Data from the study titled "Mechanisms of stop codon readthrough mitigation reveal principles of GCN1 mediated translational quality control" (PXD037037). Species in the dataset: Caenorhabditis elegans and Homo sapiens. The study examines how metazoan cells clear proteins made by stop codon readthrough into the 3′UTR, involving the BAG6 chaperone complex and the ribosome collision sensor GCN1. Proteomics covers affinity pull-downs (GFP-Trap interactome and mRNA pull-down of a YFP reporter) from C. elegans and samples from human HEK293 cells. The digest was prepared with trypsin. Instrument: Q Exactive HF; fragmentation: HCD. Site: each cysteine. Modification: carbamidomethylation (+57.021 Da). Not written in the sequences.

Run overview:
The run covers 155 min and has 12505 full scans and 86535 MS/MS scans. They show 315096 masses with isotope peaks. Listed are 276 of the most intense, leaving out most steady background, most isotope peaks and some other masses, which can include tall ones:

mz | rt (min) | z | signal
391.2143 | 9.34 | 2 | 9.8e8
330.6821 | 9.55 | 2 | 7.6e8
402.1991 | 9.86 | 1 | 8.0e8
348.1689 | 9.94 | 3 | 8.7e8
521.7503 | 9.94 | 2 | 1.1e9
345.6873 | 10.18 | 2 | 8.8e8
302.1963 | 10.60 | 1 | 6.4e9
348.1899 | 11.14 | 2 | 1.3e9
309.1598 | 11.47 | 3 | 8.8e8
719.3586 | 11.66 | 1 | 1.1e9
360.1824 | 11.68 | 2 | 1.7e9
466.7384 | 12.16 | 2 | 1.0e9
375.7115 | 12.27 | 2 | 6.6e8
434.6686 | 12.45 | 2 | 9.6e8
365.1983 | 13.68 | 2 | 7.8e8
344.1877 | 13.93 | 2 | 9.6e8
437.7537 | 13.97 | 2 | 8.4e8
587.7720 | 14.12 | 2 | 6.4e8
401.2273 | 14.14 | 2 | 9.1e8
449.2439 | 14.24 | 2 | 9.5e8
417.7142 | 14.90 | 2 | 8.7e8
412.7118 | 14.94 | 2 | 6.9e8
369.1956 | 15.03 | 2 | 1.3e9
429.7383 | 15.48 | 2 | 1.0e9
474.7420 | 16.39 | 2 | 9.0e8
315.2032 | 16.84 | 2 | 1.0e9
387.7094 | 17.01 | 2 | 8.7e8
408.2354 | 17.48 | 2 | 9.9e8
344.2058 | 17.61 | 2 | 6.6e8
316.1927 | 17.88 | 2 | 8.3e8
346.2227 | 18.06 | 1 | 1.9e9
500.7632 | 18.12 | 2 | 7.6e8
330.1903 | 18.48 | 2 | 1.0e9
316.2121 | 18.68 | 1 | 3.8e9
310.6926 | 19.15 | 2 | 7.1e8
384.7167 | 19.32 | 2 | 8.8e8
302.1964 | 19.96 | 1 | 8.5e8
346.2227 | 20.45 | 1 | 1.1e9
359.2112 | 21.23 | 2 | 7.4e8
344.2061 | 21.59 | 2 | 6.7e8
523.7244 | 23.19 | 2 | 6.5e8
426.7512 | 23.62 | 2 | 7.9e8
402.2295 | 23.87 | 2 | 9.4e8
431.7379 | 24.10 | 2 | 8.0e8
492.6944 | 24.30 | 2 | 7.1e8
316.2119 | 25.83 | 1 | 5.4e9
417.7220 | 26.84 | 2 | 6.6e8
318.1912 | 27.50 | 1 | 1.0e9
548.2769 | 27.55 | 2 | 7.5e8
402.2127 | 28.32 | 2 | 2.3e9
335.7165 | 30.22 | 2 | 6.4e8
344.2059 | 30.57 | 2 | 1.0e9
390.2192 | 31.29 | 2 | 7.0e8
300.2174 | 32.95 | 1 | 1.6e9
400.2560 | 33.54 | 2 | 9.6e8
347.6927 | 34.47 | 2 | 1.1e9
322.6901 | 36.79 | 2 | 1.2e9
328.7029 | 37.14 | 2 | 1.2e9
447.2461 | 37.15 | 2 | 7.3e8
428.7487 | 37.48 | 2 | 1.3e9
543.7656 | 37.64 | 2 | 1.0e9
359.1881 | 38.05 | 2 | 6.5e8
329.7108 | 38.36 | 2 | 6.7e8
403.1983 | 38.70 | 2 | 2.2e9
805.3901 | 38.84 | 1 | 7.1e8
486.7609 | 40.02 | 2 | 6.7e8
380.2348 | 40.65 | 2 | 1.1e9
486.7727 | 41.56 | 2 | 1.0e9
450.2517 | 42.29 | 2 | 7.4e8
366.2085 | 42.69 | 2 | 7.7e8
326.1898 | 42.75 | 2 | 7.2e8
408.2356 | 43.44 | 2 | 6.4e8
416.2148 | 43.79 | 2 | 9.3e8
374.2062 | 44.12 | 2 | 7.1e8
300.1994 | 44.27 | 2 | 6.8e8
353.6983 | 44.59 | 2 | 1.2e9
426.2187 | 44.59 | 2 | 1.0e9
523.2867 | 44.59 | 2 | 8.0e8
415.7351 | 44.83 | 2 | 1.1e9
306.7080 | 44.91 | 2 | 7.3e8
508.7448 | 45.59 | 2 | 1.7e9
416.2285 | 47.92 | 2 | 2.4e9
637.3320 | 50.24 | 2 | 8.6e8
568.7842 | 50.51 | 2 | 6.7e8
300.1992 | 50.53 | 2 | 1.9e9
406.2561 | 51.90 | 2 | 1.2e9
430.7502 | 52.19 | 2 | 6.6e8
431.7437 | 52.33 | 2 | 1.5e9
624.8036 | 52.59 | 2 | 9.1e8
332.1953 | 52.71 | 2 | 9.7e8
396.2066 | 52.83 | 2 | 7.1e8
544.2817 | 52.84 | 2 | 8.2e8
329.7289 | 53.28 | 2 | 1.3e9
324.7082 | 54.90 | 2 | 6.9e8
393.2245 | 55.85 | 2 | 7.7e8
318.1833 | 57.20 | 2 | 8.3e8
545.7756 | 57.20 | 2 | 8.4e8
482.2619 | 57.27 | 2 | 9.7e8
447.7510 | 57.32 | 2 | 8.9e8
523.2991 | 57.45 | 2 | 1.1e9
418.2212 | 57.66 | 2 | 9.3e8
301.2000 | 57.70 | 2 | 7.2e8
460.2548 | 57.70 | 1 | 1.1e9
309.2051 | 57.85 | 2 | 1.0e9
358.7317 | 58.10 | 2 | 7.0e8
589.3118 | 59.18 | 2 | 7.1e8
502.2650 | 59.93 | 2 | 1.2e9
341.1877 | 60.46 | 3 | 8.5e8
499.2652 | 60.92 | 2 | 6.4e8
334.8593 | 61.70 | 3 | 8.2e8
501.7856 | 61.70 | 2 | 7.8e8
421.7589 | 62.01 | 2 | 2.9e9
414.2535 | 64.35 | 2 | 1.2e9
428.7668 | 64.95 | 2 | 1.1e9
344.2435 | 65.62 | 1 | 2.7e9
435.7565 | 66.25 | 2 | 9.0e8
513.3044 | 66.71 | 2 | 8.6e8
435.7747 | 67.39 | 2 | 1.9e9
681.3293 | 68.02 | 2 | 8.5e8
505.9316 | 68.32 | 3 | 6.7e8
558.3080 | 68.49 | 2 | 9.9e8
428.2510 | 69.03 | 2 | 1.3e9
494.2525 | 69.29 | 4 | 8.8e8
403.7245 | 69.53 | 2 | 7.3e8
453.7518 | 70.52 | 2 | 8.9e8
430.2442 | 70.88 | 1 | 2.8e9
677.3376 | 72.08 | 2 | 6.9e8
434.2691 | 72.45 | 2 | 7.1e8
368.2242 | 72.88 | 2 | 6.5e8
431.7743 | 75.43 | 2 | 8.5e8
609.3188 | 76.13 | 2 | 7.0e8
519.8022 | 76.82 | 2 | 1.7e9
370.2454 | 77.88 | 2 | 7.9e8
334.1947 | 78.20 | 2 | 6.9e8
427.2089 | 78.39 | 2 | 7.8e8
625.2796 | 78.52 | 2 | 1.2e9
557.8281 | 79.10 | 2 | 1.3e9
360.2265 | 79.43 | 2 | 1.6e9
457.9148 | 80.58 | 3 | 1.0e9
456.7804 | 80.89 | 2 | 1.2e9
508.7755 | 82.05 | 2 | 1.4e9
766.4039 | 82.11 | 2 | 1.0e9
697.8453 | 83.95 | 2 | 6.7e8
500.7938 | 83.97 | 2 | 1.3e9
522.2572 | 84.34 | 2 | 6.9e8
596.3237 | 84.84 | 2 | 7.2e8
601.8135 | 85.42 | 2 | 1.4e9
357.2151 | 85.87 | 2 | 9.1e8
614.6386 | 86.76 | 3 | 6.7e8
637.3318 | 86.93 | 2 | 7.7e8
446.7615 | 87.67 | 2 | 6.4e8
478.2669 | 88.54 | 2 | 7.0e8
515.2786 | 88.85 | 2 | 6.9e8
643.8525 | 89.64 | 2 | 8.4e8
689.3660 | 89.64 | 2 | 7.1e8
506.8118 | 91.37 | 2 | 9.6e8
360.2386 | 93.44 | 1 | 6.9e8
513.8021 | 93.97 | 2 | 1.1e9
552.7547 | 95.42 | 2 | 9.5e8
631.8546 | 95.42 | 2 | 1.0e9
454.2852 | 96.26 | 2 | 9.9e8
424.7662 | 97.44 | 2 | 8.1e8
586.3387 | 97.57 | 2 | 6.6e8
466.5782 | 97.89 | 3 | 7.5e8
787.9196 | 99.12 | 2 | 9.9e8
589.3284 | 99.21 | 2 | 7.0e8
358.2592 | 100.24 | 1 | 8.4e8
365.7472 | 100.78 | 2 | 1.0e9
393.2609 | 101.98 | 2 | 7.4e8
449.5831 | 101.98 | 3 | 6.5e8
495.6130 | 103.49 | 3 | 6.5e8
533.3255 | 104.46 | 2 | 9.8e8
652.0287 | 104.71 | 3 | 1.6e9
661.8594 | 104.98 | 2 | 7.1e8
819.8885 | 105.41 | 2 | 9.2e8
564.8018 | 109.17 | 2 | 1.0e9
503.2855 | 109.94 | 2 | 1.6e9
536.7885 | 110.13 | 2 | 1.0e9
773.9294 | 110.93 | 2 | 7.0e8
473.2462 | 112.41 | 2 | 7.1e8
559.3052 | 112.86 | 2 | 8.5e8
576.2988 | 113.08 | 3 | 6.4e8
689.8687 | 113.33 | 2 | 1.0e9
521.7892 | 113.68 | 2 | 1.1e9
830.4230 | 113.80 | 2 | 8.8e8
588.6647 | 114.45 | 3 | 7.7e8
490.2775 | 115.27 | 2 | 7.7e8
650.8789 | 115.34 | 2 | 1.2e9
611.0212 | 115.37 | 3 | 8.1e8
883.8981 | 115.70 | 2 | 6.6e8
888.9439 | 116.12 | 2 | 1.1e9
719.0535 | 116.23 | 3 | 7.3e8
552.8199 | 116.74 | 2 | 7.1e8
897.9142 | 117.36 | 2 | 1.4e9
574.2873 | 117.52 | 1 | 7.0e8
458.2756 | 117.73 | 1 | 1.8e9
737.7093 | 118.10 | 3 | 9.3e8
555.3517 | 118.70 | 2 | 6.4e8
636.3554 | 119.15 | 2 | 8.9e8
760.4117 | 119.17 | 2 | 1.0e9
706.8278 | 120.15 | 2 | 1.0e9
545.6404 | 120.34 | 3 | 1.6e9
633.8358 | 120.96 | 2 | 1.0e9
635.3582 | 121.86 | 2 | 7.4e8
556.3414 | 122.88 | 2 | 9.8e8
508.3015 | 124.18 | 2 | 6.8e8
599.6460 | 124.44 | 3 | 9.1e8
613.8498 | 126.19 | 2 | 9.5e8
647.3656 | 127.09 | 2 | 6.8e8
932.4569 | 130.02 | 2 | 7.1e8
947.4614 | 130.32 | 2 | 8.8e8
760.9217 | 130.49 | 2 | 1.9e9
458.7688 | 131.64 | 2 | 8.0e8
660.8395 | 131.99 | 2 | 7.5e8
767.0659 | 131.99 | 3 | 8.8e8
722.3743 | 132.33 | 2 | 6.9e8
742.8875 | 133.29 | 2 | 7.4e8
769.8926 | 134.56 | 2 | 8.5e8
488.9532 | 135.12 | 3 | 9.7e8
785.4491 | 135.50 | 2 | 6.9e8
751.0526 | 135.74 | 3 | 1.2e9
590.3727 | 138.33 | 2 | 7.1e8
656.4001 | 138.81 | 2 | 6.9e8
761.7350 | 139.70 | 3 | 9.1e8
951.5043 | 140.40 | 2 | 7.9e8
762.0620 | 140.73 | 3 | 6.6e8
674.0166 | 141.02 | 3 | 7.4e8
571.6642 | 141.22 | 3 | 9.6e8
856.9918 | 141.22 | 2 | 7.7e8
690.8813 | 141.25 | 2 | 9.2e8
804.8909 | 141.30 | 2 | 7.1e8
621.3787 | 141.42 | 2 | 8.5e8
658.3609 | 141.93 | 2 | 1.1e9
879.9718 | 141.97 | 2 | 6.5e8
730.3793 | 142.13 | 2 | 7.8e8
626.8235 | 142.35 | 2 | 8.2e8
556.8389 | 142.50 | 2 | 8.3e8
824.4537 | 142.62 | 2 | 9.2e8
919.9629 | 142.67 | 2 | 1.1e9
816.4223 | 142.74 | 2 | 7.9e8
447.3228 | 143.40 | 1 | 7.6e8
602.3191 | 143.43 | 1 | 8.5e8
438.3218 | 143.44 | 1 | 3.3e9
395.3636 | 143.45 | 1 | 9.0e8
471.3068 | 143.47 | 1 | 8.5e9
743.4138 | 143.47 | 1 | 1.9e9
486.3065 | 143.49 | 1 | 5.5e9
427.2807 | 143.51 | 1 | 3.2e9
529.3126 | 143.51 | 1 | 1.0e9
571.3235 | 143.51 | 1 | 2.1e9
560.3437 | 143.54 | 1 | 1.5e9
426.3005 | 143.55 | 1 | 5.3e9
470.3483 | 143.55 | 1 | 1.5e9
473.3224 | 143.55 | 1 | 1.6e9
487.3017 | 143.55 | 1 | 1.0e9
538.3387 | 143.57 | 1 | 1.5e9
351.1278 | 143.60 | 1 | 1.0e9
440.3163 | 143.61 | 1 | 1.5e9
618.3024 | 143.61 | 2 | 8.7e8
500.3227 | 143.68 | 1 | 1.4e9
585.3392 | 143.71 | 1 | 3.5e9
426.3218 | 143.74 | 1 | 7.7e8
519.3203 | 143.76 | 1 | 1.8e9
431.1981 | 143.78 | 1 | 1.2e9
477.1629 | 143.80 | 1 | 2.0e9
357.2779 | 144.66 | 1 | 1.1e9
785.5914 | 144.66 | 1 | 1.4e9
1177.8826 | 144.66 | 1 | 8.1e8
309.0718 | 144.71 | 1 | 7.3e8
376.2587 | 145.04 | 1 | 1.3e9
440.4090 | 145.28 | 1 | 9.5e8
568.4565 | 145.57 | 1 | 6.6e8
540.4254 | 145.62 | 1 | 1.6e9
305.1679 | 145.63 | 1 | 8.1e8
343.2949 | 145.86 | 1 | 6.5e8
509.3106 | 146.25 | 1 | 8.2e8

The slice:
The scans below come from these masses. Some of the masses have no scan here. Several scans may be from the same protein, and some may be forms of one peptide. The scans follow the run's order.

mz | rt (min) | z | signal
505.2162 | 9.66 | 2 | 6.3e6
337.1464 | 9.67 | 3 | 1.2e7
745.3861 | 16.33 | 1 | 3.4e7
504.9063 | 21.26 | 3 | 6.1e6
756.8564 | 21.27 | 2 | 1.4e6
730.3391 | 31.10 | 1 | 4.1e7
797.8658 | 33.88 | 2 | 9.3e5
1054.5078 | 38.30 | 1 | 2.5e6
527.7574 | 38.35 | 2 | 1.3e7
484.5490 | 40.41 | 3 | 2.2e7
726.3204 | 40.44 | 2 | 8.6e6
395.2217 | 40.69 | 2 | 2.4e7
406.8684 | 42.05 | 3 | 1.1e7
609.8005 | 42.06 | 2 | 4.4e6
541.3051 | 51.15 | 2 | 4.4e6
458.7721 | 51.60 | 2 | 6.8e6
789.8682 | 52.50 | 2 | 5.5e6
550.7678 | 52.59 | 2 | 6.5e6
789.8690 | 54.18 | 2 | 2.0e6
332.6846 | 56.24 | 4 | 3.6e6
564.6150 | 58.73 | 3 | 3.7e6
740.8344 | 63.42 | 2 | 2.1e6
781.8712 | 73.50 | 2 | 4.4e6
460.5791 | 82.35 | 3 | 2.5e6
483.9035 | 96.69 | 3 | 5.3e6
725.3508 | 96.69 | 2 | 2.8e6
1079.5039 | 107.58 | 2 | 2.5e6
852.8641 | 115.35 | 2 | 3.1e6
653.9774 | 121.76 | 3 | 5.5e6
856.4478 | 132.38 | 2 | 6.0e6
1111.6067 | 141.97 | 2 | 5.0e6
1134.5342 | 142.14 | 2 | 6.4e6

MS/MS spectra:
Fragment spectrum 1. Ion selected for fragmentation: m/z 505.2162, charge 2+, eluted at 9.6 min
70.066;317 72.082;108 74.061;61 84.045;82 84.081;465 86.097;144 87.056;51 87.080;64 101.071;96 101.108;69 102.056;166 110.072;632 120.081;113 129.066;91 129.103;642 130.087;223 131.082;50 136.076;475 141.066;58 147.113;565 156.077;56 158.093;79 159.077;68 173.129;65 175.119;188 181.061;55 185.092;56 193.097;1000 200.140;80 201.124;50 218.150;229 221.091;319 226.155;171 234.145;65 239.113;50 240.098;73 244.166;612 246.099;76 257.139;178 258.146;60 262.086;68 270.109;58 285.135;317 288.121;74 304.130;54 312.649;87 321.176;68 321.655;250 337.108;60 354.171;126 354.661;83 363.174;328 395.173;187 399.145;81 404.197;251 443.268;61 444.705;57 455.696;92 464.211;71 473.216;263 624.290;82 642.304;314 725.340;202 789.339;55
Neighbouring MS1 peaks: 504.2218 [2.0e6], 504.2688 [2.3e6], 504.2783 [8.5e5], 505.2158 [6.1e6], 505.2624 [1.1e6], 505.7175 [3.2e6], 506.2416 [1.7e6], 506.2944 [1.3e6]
First choice: GYM[Oxidation]HTCPK
ID confidence: 98%
Fragment ions: 147.113 -> y1, 244.166 -> y2, 404.197 -> y3, 642.304 -> y5, 321.655 -> y5(2+), 789.339 -> y6, 395.173 -> y6(2+), 221.091 -> b2, 129.103 -> y1-18, 130.087 -> y1-17, 226.155 -> y2-18, 624.290 -> y5-18, 312.649 -> y5-18(2+), 725.340 -> y6-64, 363.174 -> y6-64(2+), 304.130 -> b3-64, 193.097 -> a2, 473.216 -> prec-64(2+), 239.113 -> internal HT, 262.086 -> internal TC, 399.145 -> internal HTC, 70.066 -> immonium P, 74.061 -> immonium T, 84.081 -> immonium K-17, 101.108 -> immonium K, 110.072 -> immonium H, 136.076 -> immonium Y

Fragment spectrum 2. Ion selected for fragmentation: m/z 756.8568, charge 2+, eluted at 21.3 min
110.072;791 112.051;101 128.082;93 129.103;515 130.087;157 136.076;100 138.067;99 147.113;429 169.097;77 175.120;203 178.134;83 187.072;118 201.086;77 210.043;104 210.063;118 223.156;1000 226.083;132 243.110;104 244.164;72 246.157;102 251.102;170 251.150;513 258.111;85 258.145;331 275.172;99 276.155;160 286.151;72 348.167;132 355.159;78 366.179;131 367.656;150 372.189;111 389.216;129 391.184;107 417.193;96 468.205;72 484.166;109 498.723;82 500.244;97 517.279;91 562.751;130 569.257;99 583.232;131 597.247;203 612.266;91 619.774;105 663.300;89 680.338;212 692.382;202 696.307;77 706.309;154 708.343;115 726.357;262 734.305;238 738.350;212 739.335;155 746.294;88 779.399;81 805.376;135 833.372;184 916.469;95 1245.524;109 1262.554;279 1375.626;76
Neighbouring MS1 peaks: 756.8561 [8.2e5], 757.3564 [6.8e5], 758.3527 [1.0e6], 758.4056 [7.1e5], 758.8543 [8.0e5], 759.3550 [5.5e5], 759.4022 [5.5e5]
First choice: HIDCAHVYQNQK
ID confidence: 99%
Fragment ions: 147.113 -> y1, 275.172 -> y2, 389.216 -> y3, 517.279 -> y4, 680.338 -> y5, 779.399 -> y6, 916.469 -> y7, 1262.554 -> y10, 251.150 -> b2, 366.179 -> b3, 597.247 -> b5, 734.305 -> b6, 367.656 -> b6(2+), 833.372 -> b7, 417.193 -> b7(2+), 498.723 -> b8(2+), 562.751 -> b9(2+), 619.774 -> b10(2+), 129.103 -> y1-18, 130.087 -> y1-17, 258.145 -> y2-17, 372.189 -> y3-17, 500.244 -> y4-17, 1245.524 -> y10-17, 348.167 -> b3-18, 223.156 -> a2, 706.309 -> a6, 805.376 -> a7, 243.110 -> internal QN, 468.205 -> internal CAHV, 110.072 -> immonium H, 136.076 -> immonium Y

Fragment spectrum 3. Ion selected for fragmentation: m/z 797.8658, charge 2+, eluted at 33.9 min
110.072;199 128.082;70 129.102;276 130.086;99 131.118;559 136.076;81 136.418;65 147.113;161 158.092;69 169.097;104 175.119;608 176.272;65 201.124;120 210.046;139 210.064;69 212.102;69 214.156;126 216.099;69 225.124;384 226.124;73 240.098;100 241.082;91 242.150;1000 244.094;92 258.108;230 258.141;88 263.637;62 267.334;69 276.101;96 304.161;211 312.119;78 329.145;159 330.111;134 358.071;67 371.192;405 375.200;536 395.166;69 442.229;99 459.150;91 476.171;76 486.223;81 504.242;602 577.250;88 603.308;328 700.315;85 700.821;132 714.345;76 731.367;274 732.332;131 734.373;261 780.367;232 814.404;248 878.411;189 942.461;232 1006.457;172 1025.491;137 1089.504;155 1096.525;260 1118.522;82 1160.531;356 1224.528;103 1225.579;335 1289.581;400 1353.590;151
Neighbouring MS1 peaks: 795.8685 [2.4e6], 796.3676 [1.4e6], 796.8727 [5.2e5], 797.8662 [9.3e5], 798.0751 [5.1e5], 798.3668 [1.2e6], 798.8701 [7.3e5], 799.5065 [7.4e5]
First choice: IQEAM[Oxidation]QM[Oxidation]QVEAER
ID confidence: 99%
Fragment ions: 175.119 -> y1, 304.161 -> y2, 375.200 -> y3, 504.242 -> y4, 603.308 -> y5, 731.367 -> y6, 878.411 -> y7, 1006.457 -> y8, 577.250 -> y9(2+), 1224.528 -> y10, 1353.590 -> y11, 242.150 -> b2, 371.192 -> b3, 442.229 -> b4, 158.092 -> y1-17, 486.223 -> y4-18, 714.345 -> y6-17, 814.404 -> y7-64, 942.461 -> y8-64, 1089.504 -> y9-64, 1160.531 -> y10-64, 1289.581 -> y11-64, 225.124 -> b2-17, 214.156 -> a2, 240.098 -> internal QE-18, 258.108 -> internal QE, 276.101 -> internal M[Oxidation]Q, 329.145 -> internal QEA

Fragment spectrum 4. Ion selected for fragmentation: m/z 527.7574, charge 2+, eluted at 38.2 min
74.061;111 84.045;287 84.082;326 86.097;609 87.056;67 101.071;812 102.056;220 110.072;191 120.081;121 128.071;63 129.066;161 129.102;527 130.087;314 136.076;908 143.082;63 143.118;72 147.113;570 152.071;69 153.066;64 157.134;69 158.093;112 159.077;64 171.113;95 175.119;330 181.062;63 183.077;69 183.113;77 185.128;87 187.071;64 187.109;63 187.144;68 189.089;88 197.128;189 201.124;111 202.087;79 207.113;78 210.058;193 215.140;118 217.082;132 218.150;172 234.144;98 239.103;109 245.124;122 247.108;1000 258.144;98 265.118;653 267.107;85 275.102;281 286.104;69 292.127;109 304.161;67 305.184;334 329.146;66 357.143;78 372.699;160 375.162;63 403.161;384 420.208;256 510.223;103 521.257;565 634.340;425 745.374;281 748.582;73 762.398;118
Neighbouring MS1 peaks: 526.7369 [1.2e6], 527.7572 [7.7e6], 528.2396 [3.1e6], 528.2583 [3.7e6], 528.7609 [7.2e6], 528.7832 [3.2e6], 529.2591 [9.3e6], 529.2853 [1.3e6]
First choice: EYQLTDSAK
ID confidence: 99%
Fragment ions: 147.113 -> y1, 218.150 -> y2, 305.184 -> y3, 420.208 -> y4, 521.257 -> y5, 634.340 -> y6, 762.398 -> y7, 129.102 -> y1-18, 130.087 -> y1-17, 201.124 -> y2-17, 745.374 -> y7-17, 372.699 -> y7-18(2+), 275.102 -> b2-18, 403.161 -> b3-18, 102.056 -> a1, 265.118 -> a2, 159.077 -> internal SA, 187.144 -> internal LT-28, 189.089 -> internal TD-28, 197.128 -> internal LT-18, 215.140 -> internal LT, 217.082 -> internal TD, 292.127 -> internal YQ, 74.061 -> immonium T, 84.045 -> immonium E-18, 84.082 -> immonium K-17, 86.097 -> immonium L/I, 101.071 -> immonium Q, 136.076 -> immonium Y

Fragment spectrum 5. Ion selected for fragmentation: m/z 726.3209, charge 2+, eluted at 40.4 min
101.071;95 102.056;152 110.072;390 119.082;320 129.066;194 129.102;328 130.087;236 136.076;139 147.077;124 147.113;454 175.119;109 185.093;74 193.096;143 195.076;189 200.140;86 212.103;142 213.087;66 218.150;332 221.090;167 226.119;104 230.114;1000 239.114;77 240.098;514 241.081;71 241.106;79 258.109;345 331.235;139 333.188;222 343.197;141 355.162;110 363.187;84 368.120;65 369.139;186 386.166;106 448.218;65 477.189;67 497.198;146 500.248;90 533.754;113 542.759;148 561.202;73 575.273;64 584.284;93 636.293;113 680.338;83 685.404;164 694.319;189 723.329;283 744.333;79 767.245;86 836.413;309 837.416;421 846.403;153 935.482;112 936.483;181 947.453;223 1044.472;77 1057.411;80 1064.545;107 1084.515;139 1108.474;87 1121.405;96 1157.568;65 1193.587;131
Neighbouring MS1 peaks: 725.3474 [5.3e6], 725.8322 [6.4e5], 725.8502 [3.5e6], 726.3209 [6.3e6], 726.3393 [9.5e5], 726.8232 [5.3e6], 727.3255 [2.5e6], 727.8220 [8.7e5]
First choice: GYM[Oxidation]HTCPQ[Deamidated]ELAK
ID confidence: 95%
Fragment ions: 147.113 -> y1, 218.150 -> y2, 331.235 -> y3, 846.403 -> y7, 947.453 -> y8, 1084.515 -> y9, 542.759 -> y9(2+), 221.090 -> b2, 1121.405 -> b9, 561.202 -> b9(2+), 129.102 -> y1-18, 130.087 -> y1-17, 200.140 -> y2-18, 533.754 -> y9-18(2+), 1057.411 -> b9-64, 193.096 -> a2, 694.319 -> prec-64(2+), 102.056 -> immonium E, 110.072 -> immonium H, 136.076 -> immonium Y

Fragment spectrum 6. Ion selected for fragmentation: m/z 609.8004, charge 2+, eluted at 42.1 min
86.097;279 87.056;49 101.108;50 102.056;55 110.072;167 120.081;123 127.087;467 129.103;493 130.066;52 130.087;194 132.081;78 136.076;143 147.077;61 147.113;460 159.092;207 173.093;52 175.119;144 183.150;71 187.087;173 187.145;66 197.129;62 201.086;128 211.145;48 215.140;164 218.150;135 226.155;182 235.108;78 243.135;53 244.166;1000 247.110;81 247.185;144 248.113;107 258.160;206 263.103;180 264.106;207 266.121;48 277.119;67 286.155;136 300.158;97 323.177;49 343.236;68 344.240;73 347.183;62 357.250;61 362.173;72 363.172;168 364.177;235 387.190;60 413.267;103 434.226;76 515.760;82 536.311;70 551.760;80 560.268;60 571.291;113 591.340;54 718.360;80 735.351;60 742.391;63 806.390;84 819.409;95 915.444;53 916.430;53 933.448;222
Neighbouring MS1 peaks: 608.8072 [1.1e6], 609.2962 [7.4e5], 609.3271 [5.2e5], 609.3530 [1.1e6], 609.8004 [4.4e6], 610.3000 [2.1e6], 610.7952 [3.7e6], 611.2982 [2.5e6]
First choice: VWNTFHSEAK
ID confidence: 99%
Fragment ions: 147.113 -> y1, 218.150 -> y2, 434.226 -> y4, 571.291 -> y5, 718.360 -> y6, 819.409 -> y7, 933.448 -> y8, 560.268 -> y9(2+), 286.155 -> b2, 129.103 -> y1-18, 130.087 -> y1-17, 915.444 -> y8-18, 916.430 -> y8-17, 551.760 -> y9-17(2+), 258.160 -> a2, 87.056 -> immonium N, 101.108 -> immonium K, 102.056 -> immonium E, 110.072 -> immonium H, 120.081 -> immonium F, 159.092 -> immonium W

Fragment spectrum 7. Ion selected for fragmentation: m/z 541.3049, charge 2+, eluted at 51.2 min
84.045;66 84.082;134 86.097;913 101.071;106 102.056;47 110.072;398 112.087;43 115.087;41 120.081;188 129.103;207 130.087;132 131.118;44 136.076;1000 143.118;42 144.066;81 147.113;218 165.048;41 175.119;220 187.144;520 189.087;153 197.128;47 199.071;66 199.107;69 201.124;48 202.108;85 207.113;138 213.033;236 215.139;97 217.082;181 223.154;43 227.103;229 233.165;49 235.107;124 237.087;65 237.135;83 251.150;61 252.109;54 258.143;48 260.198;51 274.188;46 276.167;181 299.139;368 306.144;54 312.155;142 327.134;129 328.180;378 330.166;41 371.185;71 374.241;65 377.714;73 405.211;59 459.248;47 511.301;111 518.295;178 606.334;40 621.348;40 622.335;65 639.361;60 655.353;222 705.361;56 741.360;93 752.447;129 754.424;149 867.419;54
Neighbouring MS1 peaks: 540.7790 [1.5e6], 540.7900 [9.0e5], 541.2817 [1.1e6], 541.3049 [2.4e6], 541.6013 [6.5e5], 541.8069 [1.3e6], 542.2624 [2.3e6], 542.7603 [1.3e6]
First choice: DTILQHNLK
ID confidence: 99%
Fragment ions: 147.113 -> y1, 260.198 -> y2, 374.241 -> y3, 511.301 -> y4, 639.361 -> y5, 752.447 -> y6, 217.082 -> b2, 330.166 -> b3, 129.103 -> y1-18, 130.087 -> y1-17, 622.335 -> y5-17, 199.071 -> b2-18, 312.155 -> b3-18, 459.248 -> b8-18(2+), 189.087 -> a2, 84.045 -> immonium Q-17, 84.082 -> immonium K-17, 86.097 -> immonium L/I, 101.071 -> immonium Q, 110.072 -> immonium H

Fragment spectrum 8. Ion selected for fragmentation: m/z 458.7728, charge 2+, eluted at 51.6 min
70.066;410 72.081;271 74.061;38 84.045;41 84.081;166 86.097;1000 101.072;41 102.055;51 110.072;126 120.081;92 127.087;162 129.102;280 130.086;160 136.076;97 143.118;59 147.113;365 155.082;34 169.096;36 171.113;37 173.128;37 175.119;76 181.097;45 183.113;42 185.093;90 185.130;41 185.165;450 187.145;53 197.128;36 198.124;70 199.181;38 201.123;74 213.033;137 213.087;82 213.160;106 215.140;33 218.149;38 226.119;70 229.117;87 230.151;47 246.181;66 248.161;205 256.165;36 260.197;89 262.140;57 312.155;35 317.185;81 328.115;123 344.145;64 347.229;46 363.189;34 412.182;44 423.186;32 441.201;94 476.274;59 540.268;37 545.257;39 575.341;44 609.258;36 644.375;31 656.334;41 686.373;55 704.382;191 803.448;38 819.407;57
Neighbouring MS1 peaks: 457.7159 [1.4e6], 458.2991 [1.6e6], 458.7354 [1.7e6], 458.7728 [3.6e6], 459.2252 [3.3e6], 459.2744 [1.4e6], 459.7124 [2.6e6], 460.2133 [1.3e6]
First choice: LVEVETVK
ID confidence: 99%
Fragment ions: 147.113 -> y1, 246.181 -> y2, 347.229 -> y3, 476.274 -> y4, 575.341 -> y5, 704.382 -> y6, 803.448 -> y7, 213.160 -> b2, 129.102 -> y1-18, 130.086 -> y1-17, 686.373 -> y6-18, 185.165 -> a2, 173.128 -> internal TV-28, 183.113 -> internal TV-18, 201.123 -> internal TV, 229.117 -> internal VE, 72.081 -> immonium V, 74.061 -> immonium T, 84.045 -> immonium E-18, 84.081 -> immonium K-17, 86.097 -> immonium L/I, 102.055 -> immonium E

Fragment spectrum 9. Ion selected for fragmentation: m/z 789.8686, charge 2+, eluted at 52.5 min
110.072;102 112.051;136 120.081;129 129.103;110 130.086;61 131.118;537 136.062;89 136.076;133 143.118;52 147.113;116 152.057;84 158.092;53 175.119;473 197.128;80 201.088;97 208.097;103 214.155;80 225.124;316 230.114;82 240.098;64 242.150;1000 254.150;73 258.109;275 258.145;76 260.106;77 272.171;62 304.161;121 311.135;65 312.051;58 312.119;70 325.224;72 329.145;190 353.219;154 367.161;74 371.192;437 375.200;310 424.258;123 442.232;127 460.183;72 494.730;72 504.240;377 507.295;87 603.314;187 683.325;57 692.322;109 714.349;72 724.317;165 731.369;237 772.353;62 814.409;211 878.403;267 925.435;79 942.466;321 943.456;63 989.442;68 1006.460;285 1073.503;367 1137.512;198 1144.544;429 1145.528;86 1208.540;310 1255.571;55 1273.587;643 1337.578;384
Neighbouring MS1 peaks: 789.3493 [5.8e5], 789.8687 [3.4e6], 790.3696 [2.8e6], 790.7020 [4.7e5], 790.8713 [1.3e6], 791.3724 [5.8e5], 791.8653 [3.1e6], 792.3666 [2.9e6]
Relative to scan 3, the neutral mass is about 15.99 Da lighter. Shared peaks include that scan's y1, y2, y3, y4, y5, y6, y7 and y8. Shifted by that mass: that scan's y10 to 1208.540, y11 to 1337.578.
First choice: IQEAMQM[Oxidation]QVEAER
ID confidence: 99%
Fragment ions: 175.119 -> y1, 304.161 -> y2, 375.200 -> y3, 504.240 -> y4, 603.314 -> y5, 731.369 -> y6, 878.403 -> y7, 1006.460 -> y8, 1137.512 -> y9, 1208.540 -> y10, 1337.578 -> y11, 242.150 -> b2, 371.192 -> b3, 442.232 -> b4, 158.092 -> y1-17, 714.349 -> y6-17, 814.409 -> y7-64, 942.466 -> y8-64, 989.442 -> y8-17, 494.730 -> y8-18(2+), 1073.503 -> y9-64, 1144.544 -> y10-64, 1273.587 -> y11-64, 724.317 -> y12-18(2+), 225.124 -> b2-17, 683.325 -> b6-18, 214.155 -> a2, 201.088 -> internal EA, 230.114 -> internal QE-28, 240.098 -> internal QE-18, 258.109 -> internal QE, 260.106 -> internal MQ, 311.135 -> internal QEA-18, 329.145 -> internal QEA, 460.183 -> internal QEAM

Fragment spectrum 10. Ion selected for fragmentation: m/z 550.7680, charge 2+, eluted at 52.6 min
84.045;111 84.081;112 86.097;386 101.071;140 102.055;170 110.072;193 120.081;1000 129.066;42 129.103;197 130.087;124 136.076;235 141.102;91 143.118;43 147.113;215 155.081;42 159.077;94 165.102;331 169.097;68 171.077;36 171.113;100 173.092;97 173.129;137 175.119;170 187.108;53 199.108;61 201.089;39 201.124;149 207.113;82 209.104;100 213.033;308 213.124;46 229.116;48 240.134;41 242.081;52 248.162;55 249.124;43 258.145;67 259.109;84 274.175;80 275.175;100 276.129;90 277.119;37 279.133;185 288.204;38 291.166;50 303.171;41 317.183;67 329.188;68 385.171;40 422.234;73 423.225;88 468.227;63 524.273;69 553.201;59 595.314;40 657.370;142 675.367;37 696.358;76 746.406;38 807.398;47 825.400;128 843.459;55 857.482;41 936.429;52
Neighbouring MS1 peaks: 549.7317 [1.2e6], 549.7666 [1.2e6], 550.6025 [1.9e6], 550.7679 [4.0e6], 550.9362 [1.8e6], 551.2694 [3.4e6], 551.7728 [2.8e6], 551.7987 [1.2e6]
First choice: FQETATFEK
ID confidence: 99%
Fragment ions: 147.113 -> y1, 423.225 -> y3, 524.273 -> y4, 595.314 -> y5, 696.358 -> y6, 825.400 -> y7, 129.103 -> y1-18, 130.087 -> y1-17, 258.145 -> y2-18, 807.398 -> y7-18, 936.429 -> y8-17, 468.227 -> y8-18(2+), 259.109 -> b2-17, 84.045 -> immonium E-18, 84.081 -> immonium K-17, 101.071 -> immonium Q, 102.055 -> immonium E, 120.081 -> immonium F

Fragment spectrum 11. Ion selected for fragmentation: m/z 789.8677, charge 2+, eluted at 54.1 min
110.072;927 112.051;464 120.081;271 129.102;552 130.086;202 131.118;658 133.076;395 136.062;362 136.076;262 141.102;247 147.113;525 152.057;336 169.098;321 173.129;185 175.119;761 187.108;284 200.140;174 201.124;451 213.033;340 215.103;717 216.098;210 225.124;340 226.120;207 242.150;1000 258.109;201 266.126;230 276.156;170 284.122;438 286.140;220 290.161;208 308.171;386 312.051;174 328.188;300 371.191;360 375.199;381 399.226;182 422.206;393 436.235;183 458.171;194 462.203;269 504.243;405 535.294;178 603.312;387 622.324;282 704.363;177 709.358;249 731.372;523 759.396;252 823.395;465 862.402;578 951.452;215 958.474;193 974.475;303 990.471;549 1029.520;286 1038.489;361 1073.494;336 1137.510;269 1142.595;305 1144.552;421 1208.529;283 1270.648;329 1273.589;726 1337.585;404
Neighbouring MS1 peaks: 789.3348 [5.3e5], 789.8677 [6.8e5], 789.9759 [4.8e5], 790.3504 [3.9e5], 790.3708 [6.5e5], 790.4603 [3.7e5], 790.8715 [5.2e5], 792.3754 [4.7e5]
Same precursor as scan 9, but 2 min later. A modification may sit on another residue here, which would move the fragments between the two sites. Recurring here: that scan's y1, y3, y4, y5, y6, y9, y10 and y11.
First choice: IQEAM[Oxidation]QMQVEAER
ID confidence: 99%
Fragment ions: 175.119 -> y1, 375.199 -> y3, 504.243 -> y4, 603.312 -> y5, 731.372 -> y6, 862.402 -> y7, 990.471 -> y8, 1137.510 -> y9, 1208.529 -> y10, 1337.585 -> y11, 242.150 -> b2, 371.191 -> b3, 1273.589 -> y11-64, 225.124 -> b2-17

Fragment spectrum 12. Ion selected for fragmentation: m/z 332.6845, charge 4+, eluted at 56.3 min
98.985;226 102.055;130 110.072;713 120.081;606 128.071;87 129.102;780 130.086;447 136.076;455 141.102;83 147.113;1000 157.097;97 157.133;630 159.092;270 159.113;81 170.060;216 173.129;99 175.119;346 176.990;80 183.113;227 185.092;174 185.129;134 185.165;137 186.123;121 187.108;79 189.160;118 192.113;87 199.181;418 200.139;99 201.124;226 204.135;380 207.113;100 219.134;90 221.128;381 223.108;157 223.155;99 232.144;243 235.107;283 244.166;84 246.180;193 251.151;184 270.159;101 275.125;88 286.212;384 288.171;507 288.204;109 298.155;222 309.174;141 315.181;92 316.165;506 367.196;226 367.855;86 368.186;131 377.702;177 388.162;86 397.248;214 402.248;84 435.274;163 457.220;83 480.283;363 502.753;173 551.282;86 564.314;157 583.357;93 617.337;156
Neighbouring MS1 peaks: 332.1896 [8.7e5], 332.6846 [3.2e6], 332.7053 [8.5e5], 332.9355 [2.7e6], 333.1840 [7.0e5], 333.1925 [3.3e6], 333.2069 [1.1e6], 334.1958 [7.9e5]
First choice: ILPSYHHLYGK
ID confidence: 99%
Fragment ions: 147.113 -> y1, 204.135 -> y2, 367.196 -> y3, 480.283 -> y4, 617.337 -> y5, 309.174 -> y5(2+), 377.702 -> y6(2+), 502.753 -> y8(2+), 551.282 -> y9(2+), 367.855 -> y9(3+), 129.102 -> y1-18, 130.086 -> y1-17, 186.123 -> y2-18, 187.108 -> y2-17, 199.181 -> a2, 388.162 -> internal SYH, 110.072 -> immonium H, 136.076 -> immonium Y

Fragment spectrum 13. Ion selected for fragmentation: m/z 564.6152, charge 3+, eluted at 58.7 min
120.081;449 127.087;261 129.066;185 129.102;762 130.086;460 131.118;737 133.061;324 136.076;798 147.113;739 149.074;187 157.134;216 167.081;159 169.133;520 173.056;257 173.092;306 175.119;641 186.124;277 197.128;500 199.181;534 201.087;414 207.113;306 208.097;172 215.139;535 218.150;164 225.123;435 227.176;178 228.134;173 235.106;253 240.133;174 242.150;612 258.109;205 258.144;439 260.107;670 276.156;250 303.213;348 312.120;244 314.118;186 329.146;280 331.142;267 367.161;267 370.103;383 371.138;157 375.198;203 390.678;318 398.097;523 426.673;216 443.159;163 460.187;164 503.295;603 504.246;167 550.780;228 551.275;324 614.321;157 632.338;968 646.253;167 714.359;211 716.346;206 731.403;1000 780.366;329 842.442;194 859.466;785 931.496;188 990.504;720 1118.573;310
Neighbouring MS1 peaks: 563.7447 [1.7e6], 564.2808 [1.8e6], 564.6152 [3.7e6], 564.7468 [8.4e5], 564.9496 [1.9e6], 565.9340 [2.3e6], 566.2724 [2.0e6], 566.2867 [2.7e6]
First choice: IQEAMQMQVEAERK selected as M+1
ID confidence: 99%
Fragment ions: 147.113 -> y1, 303.213 -> y2, 503.295 -> y4, 632.338 -> y5, 731.403 -> y6, 859.466 -> y7, 990.504 -> y8, 1118.573 -> y9, 242.150 -> b2, 129.102 -> y1-18, 130.086 -> y1-17, 614.321 -> y5-18, 842.442 -> y7-17, 550.780 -> y9-18(2+), 551.275 -> y9-17(2+), 716.346 -> y12-18(2+), 780.366 -> y13-18(2+), 225.123 -> b2-17, 329.146 -> internal QEA, 331.142 -> internal AMQ, 460.187 -> internal QEAM

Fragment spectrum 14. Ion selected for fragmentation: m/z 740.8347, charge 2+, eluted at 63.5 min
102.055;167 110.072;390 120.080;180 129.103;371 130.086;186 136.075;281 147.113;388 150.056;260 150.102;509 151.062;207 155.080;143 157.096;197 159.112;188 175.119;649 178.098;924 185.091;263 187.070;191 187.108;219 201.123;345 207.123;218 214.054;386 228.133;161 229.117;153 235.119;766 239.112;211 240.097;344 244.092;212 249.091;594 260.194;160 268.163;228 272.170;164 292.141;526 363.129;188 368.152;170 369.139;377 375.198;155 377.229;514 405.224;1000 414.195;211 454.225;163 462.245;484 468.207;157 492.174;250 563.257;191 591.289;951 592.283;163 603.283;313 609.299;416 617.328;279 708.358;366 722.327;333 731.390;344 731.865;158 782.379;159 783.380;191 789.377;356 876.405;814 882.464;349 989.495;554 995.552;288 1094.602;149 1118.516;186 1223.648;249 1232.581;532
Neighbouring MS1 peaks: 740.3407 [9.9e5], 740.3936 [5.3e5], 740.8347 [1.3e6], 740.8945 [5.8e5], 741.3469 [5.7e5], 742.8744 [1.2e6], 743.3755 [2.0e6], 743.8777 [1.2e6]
First choice: TM[Oxidation]NELSGDLEAER
ID confidence: 99%
Fragment ions: 175.119 -> y1, 375.198 -> y3, 617.328 -> y5, 789.377 -> y7, 876.405 -> y8, 989.495 -> y9, 1118.516 -> y10, 1232.581 -> y11, 249.091 -> b2, 363.129 -> b3, 492.174 -> b4, 185.091 -> b2-64, 102.055 -> immonium E

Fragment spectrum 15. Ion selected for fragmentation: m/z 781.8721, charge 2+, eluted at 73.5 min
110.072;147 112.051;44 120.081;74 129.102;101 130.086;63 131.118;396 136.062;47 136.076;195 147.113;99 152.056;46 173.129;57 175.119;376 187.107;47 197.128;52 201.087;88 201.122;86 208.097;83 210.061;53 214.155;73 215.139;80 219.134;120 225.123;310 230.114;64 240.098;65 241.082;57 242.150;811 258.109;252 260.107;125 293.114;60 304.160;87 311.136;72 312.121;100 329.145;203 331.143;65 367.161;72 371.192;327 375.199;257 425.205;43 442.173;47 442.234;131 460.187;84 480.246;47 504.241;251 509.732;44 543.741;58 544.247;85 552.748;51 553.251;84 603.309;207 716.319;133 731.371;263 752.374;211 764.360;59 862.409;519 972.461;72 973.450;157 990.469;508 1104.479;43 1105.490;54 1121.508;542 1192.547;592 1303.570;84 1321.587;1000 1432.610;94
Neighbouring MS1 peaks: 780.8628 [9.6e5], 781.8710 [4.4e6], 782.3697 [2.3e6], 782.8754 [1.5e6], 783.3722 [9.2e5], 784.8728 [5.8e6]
Compared with scan 11, the neutral mass is about 15.99 Da lighter. The peaks in common include scan 11's b3, y1, y3, y4, y5, y6, y7 and y8. Moved by the same mass: that scan's y9 to 1121.508, y10 to 1192.547, y11 to 1321.587.
First choice: IQEAMQMQVEAER
ID confidence: 99%
Fragment ions: 175.119 -> y1, 304.160 -> y2, 375.199 -> y3, 504.241 -> y4, 603.309 -> y5, 731.371 -> y6, 862.409 -> y7, 990.469 -> y8, 1121.508 -> y9, 1192.547 -> y10, 1321.587 -> y11, 242.150 -> b2, 371.192 -> b3, 442.234 -> b4, 972.461 -> y8-18, 973.450 -> y8-17, 1104.479 -> y9-17, 552.748 -> y9-17(2+), 1303.570 -> y11-18, 1432.610 -> y12-17, 716.319 -> y12-18(2+), 225.123 -> b2-17, 425.205 -> b4-17, 214.155 -> a2, 201.087 -> internal EA, 230.114 -> internal QE-28, 240.098 -> internal QE-18, 258.109 -> internal QE, 260.107 -> internal MQ, 311.136 -> internal QEA-18, 329.145 -> internal QEA, 331.143 -> internal AMQ, 460.187 -> internal QEAM, 1105.490 -> y9-17+i

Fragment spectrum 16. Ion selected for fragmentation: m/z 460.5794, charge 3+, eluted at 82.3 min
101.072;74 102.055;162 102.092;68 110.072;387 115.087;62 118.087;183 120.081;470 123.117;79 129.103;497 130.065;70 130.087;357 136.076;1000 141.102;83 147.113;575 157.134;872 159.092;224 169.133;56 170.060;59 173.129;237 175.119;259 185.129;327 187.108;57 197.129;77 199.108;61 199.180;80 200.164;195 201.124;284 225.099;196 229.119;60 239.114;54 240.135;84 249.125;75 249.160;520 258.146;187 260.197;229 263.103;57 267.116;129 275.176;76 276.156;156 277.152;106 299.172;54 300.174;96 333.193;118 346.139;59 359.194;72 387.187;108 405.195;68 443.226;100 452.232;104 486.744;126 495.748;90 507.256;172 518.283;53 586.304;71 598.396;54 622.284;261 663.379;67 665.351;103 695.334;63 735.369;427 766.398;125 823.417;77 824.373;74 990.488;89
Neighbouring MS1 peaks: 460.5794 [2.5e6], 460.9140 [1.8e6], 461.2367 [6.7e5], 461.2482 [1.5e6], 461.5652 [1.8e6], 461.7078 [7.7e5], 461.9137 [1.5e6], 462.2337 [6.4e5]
First choice: IYISHTFIEEK
ID confidence: 99%
Fragment ions: 147.113 -> y1, 276.156 -> y2, 405.195 -> y3, 518.283 -> y4, 665.351 -> y5, 766.398 -> y6, 452.232 -> y7(2+), 990.488 -> y8, 495.748 -> y8(2+), 277.152 -> b2, 129.103 -> y1-18, 130.087 -> y1-17, 258.146 -> y2-18, 387.187 -> y3-18, 443.226 -> y7-18(2+), 486.744 -> y8-18(2+), 249.160 -> a2, 173.129 -> internal IS-28, 201.124 -> internal IS, 225.099 -> internal SH, 239.114 -> internal HT, 249.125 -> internal TF, 102.055 -> immonium E, 110.072 -> immonium H, 120.081 -> immonium F, 136.076 -> immonium Y

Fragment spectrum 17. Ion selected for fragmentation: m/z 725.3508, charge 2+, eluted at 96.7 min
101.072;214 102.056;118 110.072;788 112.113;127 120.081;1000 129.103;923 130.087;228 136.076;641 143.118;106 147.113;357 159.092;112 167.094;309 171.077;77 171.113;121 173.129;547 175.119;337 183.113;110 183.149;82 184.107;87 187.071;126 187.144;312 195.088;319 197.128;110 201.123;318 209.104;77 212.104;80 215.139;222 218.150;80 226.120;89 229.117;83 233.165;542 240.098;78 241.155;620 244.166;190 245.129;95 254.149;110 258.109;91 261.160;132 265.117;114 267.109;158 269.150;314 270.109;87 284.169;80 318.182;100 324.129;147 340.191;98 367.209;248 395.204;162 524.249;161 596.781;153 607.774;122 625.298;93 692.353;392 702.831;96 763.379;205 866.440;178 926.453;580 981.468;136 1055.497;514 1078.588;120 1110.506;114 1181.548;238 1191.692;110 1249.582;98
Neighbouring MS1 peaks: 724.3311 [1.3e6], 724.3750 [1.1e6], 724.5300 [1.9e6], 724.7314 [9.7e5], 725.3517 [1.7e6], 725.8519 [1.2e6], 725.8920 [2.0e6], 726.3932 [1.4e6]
First choice: SLGHEYAPFWSR
ID confidence: 99%
Fragment ions: 175.119 -> y1, 692.353 -> y5, 926.453 -> y7, 1055.497 -> y8, 596.781 -> y9(2+), 1249.582 -> y10, 625.298 -> y10(2+), 201.123 -> b2, 395.204 -> b4, 524.249 -> b5, 183.113 -> b2-18, 173.129 -> a2, 367.209 -> a4, 143.118 -> internal LG-28, 167.094 -> internal GH-28, 171.113 -> internal LG, 195.088 -> internal GH, 245.129 -> internal PF, 267.109 -> internal HE, 324.129 -> internal GHE, 102.056 -> immonium E, 110.072 -> immonium H, 120.081 -> immonium F, 136.076 -> immonium Y, 159.092 -> immonium W

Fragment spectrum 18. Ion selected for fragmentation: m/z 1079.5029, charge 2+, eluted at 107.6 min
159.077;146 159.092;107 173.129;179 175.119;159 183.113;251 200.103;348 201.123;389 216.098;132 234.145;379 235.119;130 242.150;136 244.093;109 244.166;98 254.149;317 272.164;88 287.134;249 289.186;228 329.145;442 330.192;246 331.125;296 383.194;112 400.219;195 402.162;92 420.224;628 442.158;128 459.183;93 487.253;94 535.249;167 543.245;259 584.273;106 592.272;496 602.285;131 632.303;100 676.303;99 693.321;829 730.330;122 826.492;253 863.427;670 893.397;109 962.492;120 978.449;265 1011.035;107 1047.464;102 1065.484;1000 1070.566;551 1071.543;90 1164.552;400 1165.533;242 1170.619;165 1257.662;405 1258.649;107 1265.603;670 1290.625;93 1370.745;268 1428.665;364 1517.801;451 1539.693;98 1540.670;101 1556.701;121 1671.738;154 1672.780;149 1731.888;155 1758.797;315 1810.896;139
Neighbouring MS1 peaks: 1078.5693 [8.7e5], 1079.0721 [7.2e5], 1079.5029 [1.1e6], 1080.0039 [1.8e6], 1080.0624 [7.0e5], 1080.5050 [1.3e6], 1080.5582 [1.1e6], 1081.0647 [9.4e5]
First choice: LSAQSDQYTVSDGITGDWSK
ID confidence: 99%
Fragment ions: 234.145 -> y2, 420.224 -> y3, 535.249 -> y4, 592.272 -> y5, 693.321 -> y6, 863.427 -> y8, 978.449 -> y9, 1065.484 -> y10, 1164.552 -> y11, 1265.603 -> y12, 1428.665 -> y13, 1556.701 -> y14, 1671.738 -> y15, 1758.797 -> y16, 201.123 -> b2, 272.164 -> b3, 400.219 -> b4, 487.253 -> b5, 602.285 -> b6, 730.330 -> b7, 893.397 -> b8, 676.303 -> y6-17, 1047.464 -> y10-18, 1539.693 -> y14-17, 183.113 -> b2-18, 254.149 -> b3-18, 383.194 -> b4-17, 584.273 -> b6-18, 173.129 -> a2, 244.166 -> a3, 159.077 -> internal SA, 200.103 -> internal AQ, 216.098 -> internal QS, 244.093 -> internal DQ, 287.134 -> internal SAQ, 331.125 -> internal QSD, 402.162 -> internal AQSD, 459.183 -> internal QSDQ, 159.092 -> immonium W

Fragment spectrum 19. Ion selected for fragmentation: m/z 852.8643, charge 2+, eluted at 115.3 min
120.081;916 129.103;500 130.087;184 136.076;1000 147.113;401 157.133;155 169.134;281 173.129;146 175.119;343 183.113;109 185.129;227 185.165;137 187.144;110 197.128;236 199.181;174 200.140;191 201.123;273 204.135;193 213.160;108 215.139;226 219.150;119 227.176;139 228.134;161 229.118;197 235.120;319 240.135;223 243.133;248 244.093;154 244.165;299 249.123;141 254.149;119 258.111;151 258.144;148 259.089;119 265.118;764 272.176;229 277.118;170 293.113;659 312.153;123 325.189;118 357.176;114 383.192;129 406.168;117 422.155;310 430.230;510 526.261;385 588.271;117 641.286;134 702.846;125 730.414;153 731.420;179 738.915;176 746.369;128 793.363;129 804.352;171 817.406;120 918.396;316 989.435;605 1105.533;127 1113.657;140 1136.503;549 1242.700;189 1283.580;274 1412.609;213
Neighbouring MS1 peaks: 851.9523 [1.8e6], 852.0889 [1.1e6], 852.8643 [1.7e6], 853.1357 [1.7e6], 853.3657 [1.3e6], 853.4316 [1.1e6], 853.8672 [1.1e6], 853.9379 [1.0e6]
First choice: YEEFFANYDSYTR
ID confidence: 99%
Fragment ions: 175.119 -> y1, 526.261 -> y4, 641.286 -> y5, 804.352 -> y6, 918.396 -> y7, 989.435 -> y8, 1136.503 -> y9, 1283.580 -> y10, 1412.609 -> y11, 293.113 -> b2, 422.155 -> b3, 265.118 -> a2, 249.123 -> internal EF-28, 277.118 -> internal EF, 120.081 -> immonium F, 136.076 -> immonium Y

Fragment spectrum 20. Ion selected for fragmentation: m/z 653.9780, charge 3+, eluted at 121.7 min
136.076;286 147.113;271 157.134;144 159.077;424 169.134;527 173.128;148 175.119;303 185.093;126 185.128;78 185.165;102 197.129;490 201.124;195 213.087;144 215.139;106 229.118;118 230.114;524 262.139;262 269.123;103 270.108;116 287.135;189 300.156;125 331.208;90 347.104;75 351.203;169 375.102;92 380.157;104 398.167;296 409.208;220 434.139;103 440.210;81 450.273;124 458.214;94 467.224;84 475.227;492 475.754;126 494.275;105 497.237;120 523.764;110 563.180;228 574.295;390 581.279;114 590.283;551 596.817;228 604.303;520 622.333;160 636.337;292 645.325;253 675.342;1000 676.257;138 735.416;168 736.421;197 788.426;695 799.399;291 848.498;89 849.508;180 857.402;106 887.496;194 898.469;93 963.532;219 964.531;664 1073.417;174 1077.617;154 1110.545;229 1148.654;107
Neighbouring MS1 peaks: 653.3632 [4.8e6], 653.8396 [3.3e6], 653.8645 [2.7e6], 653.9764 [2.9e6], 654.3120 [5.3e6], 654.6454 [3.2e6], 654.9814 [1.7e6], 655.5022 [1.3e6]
First choice: unassigned

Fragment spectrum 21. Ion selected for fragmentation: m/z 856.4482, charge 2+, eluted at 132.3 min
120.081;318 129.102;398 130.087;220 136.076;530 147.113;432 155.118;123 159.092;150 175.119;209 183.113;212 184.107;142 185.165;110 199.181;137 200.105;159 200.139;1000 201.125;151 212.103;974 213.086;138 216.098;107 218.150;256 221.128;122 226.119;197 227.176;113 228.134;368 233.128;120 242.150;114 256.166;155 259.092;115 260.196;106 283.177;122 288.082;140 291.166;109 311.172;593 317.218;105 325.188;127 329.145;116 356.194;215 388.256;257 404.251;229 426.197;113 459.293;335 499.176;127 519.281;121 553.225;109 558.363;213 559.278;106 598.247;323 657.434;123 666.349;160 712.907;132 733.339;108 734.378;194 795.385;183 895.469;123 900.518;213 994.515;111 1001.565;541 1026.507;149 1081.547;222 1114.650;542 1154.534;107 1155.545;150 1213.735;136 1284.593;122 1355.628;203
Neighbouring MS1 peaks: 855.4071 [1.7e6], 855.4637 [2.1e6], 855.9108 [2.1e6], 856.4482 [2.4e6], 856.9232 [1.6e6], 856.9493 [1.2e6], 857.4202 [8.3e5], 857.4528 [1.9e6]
First choice: DGDPNVLTNEVVAGIAK
ID confidence: 99%
Fragment ions: 147.113 -> y1, 218.150 -> y2, 388.256 -> y4, 459.293 -> y5, 558.363 -> y6, 657.434 -> y7, 900.518 -> y9, 1001.565 -> y10, 1114.650 -> y11, 712.907 -> y14(2+), 288.082 -> b3, 499.176 -> b5, 598.247 -> b6, 1154.534 -> b11, 129.102 -> y1-18, 130.087 -> y1-17, 200.139 -> y2-18, 201.125 -> y2-17, 242.150 -> internal AGI, 311.172 -> internal PNV, 426.197 -> internal DPNV, 1155.545 -> b11+i
Likely also present: NIQAEEMVEFDSGIK (2+, m/z 855.41): 228.134 -> b2, 260.196 -> y2, 317.218 -> y3, 356.194 -> b3, 404.251 -> y4, 519.281 -> y5, 666.349 -> y6, 795.385 -> y7

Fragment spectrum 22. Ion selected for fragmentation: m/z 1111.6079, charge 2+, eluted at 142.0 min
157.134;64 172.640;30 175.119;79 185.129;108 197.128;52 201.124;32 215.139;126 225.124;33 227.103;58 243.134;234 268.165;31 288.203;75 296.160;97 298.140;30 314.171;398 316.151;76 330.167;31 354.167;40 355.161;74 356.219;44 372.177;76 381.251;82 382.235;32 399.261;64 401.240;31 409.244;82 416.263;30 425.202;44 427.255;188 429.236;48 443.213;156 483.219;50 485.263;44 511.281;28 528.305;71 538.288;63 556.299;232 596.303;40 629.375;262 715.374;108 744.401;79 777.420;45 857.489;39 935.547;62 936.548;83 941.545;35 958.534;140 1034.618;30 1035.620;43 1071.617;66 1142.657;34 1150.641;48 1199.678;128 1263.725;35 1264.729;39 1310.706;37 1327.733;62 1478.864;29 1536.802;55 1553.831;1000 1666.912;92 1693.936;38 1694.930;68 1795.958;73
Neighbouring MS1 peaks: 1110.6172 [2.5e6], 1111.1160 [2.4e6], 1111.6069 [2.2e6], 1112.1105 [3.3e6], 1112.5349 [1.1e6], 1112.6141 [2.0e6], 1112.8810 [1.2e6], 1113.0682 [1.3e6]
First choice: EIAIEIPEQGAITIDNVQLR
ID confidence: 99%
Fragment ions: 175.119 -> y1, 288.203 -> y2, 416.263 -> y3, 629.375 -> y5, 744.401 -> y6, 857.489 -> y7, 958.534 -> y8, 1071.617 -> y9, 1142.657 -> y10, 1199.678 -> y11, 1327.733 -> y12, 1553.831 -> y14, 777.420 -> y14(2+), 1666.912 -> y15, 1795.958 -> y16, 243.134 -> b2, 314.171 -> b3, 427.255 -> b4, 556.299 -> b5, 1310.706 -> y12-17, 1536.802 -> y14-17, 225.124 -> b2-18, 296.160 -> b3-18, 409.244 -> b4-18, 538.288 -> b5-18, 215.139 -> a2, 399.261 -> a4, 528.305 -> a5, 157.134 -> internal IA-28, 185.129 -> internal IA, 227.103 -> internal PE, 330.167 -> internal TID, 355.161 -> internal PEQ, 356.219 -> internal IEI, 483.219 -> internal PEQGA, 596.303 -> internal PEQGAI

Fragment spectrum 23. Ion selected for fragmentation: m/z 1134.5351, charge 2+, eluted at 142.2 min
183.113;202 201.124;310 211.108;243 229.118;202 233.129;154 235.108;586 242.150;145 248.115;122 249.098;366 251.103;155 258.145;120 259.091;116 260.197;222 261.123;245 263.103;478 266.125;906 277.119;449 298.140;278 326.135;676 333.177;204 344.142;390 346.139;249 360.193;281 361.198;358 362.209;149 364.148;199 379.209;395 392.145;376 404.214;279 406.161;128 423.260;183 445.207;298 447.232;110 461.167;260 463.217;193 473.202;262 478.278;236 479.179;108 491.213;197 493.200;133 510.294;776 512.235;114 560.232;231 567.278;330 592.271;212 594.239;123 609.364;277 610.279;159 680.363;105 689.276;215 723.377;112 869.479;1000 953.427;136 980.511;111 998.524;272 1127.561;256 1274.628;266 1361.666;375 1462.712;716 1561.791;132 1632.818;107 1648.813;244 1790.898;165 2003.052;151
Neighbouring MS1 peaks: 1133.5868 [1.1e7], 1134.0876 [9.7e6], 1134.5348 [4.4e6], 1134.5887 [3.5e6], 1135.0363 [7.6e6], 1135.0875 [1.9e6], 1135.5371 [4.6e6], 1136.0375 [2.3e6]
First choice: EVDFESVTSFEEPYVSYIK
ID confidence: 99%
Fragment ions: 260.197 -> y2, 423.260 -> y3, 510.294 -> y4, 609.364 -> y5, 869.479 -> y7, 998.524 -> y8, 1127.561 -> y9, 1274.628 -> y10, 1361.666 -> y11, 1462.712 -> y12, 1561.791 -> y13, 1648.813 -> y14, 229.118 -> b2, 344.142 -> b3, 491.213 -> b4, 980.511 -> y8-18, 211.108 -> b2-18, 326.135 -> b3-18, 473.202 -> b4-18, 689.276 -> b6-18, 201.124 -> a2, 463.217 -> a4, 233.129 -> internal PY-28, 235.108 -> internal SF, 251.103 -> internal SY, 259.091 -> internal EE, 261.123 -> internal PY, 263.103 -> internal DF, 277.119 -> internal FE, 346.139 -> internal FES-18, 360.193 -> internal PYV, 364.148 -> internal FES, 392.145 -> internal DFE, 406.161 -> internal FEE, 479.179 -> internal DFES, 723.377 -> internal PYVSYI
Likely also present: HQLVSAFTLNTMELIYAGEK (2+, m/z 1133.08): 266.125 -> b2, 333.177 -> y3, 379.209 -> b3, 404.214 -> y4, 478.278 -> b4, 567.278 -> y5, 680.363 -> y6

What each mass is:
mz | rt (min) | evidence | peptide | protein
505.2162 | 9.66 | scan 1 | GYM[Oxidation]HTCPK | Mitochondrial cytochrome c oxidase subunit VIc/VIIs domain-containing protein (Q9BHL9)
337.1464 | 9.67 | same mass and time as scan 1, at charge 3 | GYM[Oxidation]HTCPK | Mitochondrial cytochrome c oxidase subunit VIc/VIIs domain-containing protein (Q9BHL9)
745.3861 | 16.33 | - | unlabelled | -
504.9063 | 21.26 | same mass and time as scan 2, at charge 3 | HIDCAHVYQNQK | NADP-dependent oxidoreductase domain-containing protein (Q9NAI5)
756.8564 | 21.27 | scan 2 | HIDCAHVYQNQK | NADP-dependent oxidoreductase domain-containing protein (Q9NAI5)
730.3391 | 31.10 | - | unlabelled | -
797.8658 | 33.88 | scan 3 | IQEAM[Oxidation]QM[Oxidation]QVEAER | stl-1
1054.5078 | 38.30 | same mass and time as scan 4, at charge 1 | EYQLTDSAK | egl-30
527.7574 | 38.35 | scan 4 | EYQLTDSAK | egl-30
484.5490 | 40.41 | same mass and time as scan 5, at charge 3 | GYM[Oxidation]HTCPQ[Deamidated]ELAK | a variant or close relative of Mitochondrial cytochrome c oxidase subunit VIc/VIIs domain-containing protein (Q9BHL9)
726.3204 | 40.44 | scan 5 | GYM[Oxidation]HTCPQ[Deamidated]ELAK | a variant or close relative of Mitochondrial cytochrome c oxidase subunit VIc/VIIs domain-containing protein (Q9BHL9)
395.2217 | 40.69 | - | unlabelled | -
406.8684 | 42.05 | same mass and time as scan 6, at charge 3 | VWNTFHSEAK | NADP-dependent oxidoreductase domain-containing protein (Q9NAI5)
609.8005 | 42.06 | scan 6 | VWNTFHSEAK | NADP-dependent oxidoreductase domain-containing protein (Q9NAI5)
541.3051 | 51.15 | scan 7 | DTILQHNLK | egl-30
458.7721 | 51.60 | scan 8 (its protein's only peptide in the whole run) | LVEVETVK | col-17 (rests on one peptide)
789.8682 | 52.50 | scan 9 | IQEAMQM[Oxidation]QVEAER | stl-1
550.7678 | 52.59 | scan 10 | FQETATFEK | cest-32
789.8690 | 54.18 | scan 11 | IQEAM[Oxidation]QMQVEAER | stl-1
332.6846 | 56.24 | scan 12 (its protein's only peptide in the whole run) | ILPSYHHLYGK | dnc-6 (rests on one peptide)
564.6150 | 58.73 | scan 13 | IQEAMQMQVEAERK selected as M+1 | stl-1
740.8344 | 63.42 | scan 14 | TM[Oxidation]NELSGDLEAER | swsn-2.2
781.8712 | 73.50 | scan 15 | IQEAMQMQVEAER | stl-1
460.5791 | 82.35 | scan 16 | IYISHTFIEEK | swsn-2.2
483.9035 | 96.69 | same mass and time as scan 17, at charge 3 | SLGHEYAPFWSR | tag-18
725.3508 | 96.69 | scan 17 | SLGHEYAPFWSR | tag-18
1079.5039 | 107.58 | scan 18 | LSAQSDQYTVSDGITGDWSK | Secreted protein (O45855)
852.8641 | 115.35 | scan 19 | YEEFFANYDSYTR | a variant or close relative of Mitochondrial cytochrome c oxidase subunit VIc/VIIs domain-containing protein (Q9BHL9)
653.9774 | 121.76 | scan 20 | unlabelled | -
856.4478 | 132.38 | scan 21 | DGDPNVLTNEVVAGIAK | NADP-dependent oxidoreductase domain-containing protein (Q9NAI5)
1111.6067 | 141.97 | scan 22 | EIAIEIPEQGAITIDNVQLR | stl-1
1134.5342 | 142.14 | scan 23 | EVDFESVTSFEEPYVSYIK | egl-30

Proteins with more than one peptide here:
- Scans 1, 5 and 19: 3 peptides of Mitochondrial cytochrome c oxidase subunit VIc/VIIs domain-containing protein (CELE_Y111B2A.2, Q9BHL9) or of its close relatives.
- Scans 2, 6 and 21: 3 peptides of NADP-dependent oxidoreductase domain-containing protein (CELE_Y39G8B.1, Q9NAI5). These scans cover residues 42-53, 79-88 and 222-238 of its 316 residues.
- Scans 3, 9, 11, 13, 15 and 22: 3 peptides of Stomatin-like protein stl-1 (stl-1, H2FLJ1). These scans cover residues 81-100 and 186-199 of its 324 residues.
- Scans 4, 7 and 23: 3 peptides of Guanine nucleotide-binding protein subunit alpha (egl-30, G5EGU1). These scans cover residues 111-129, 146-154 and 342-350 of its 355 residues.
- Scans 14 and 16: 2 peptides of SWI/SNF chromatin-remodeling accessory subunit 2 (swsn-2.2, O02101). These scans cover residues 113-123 and 399-411 of its 449 residues.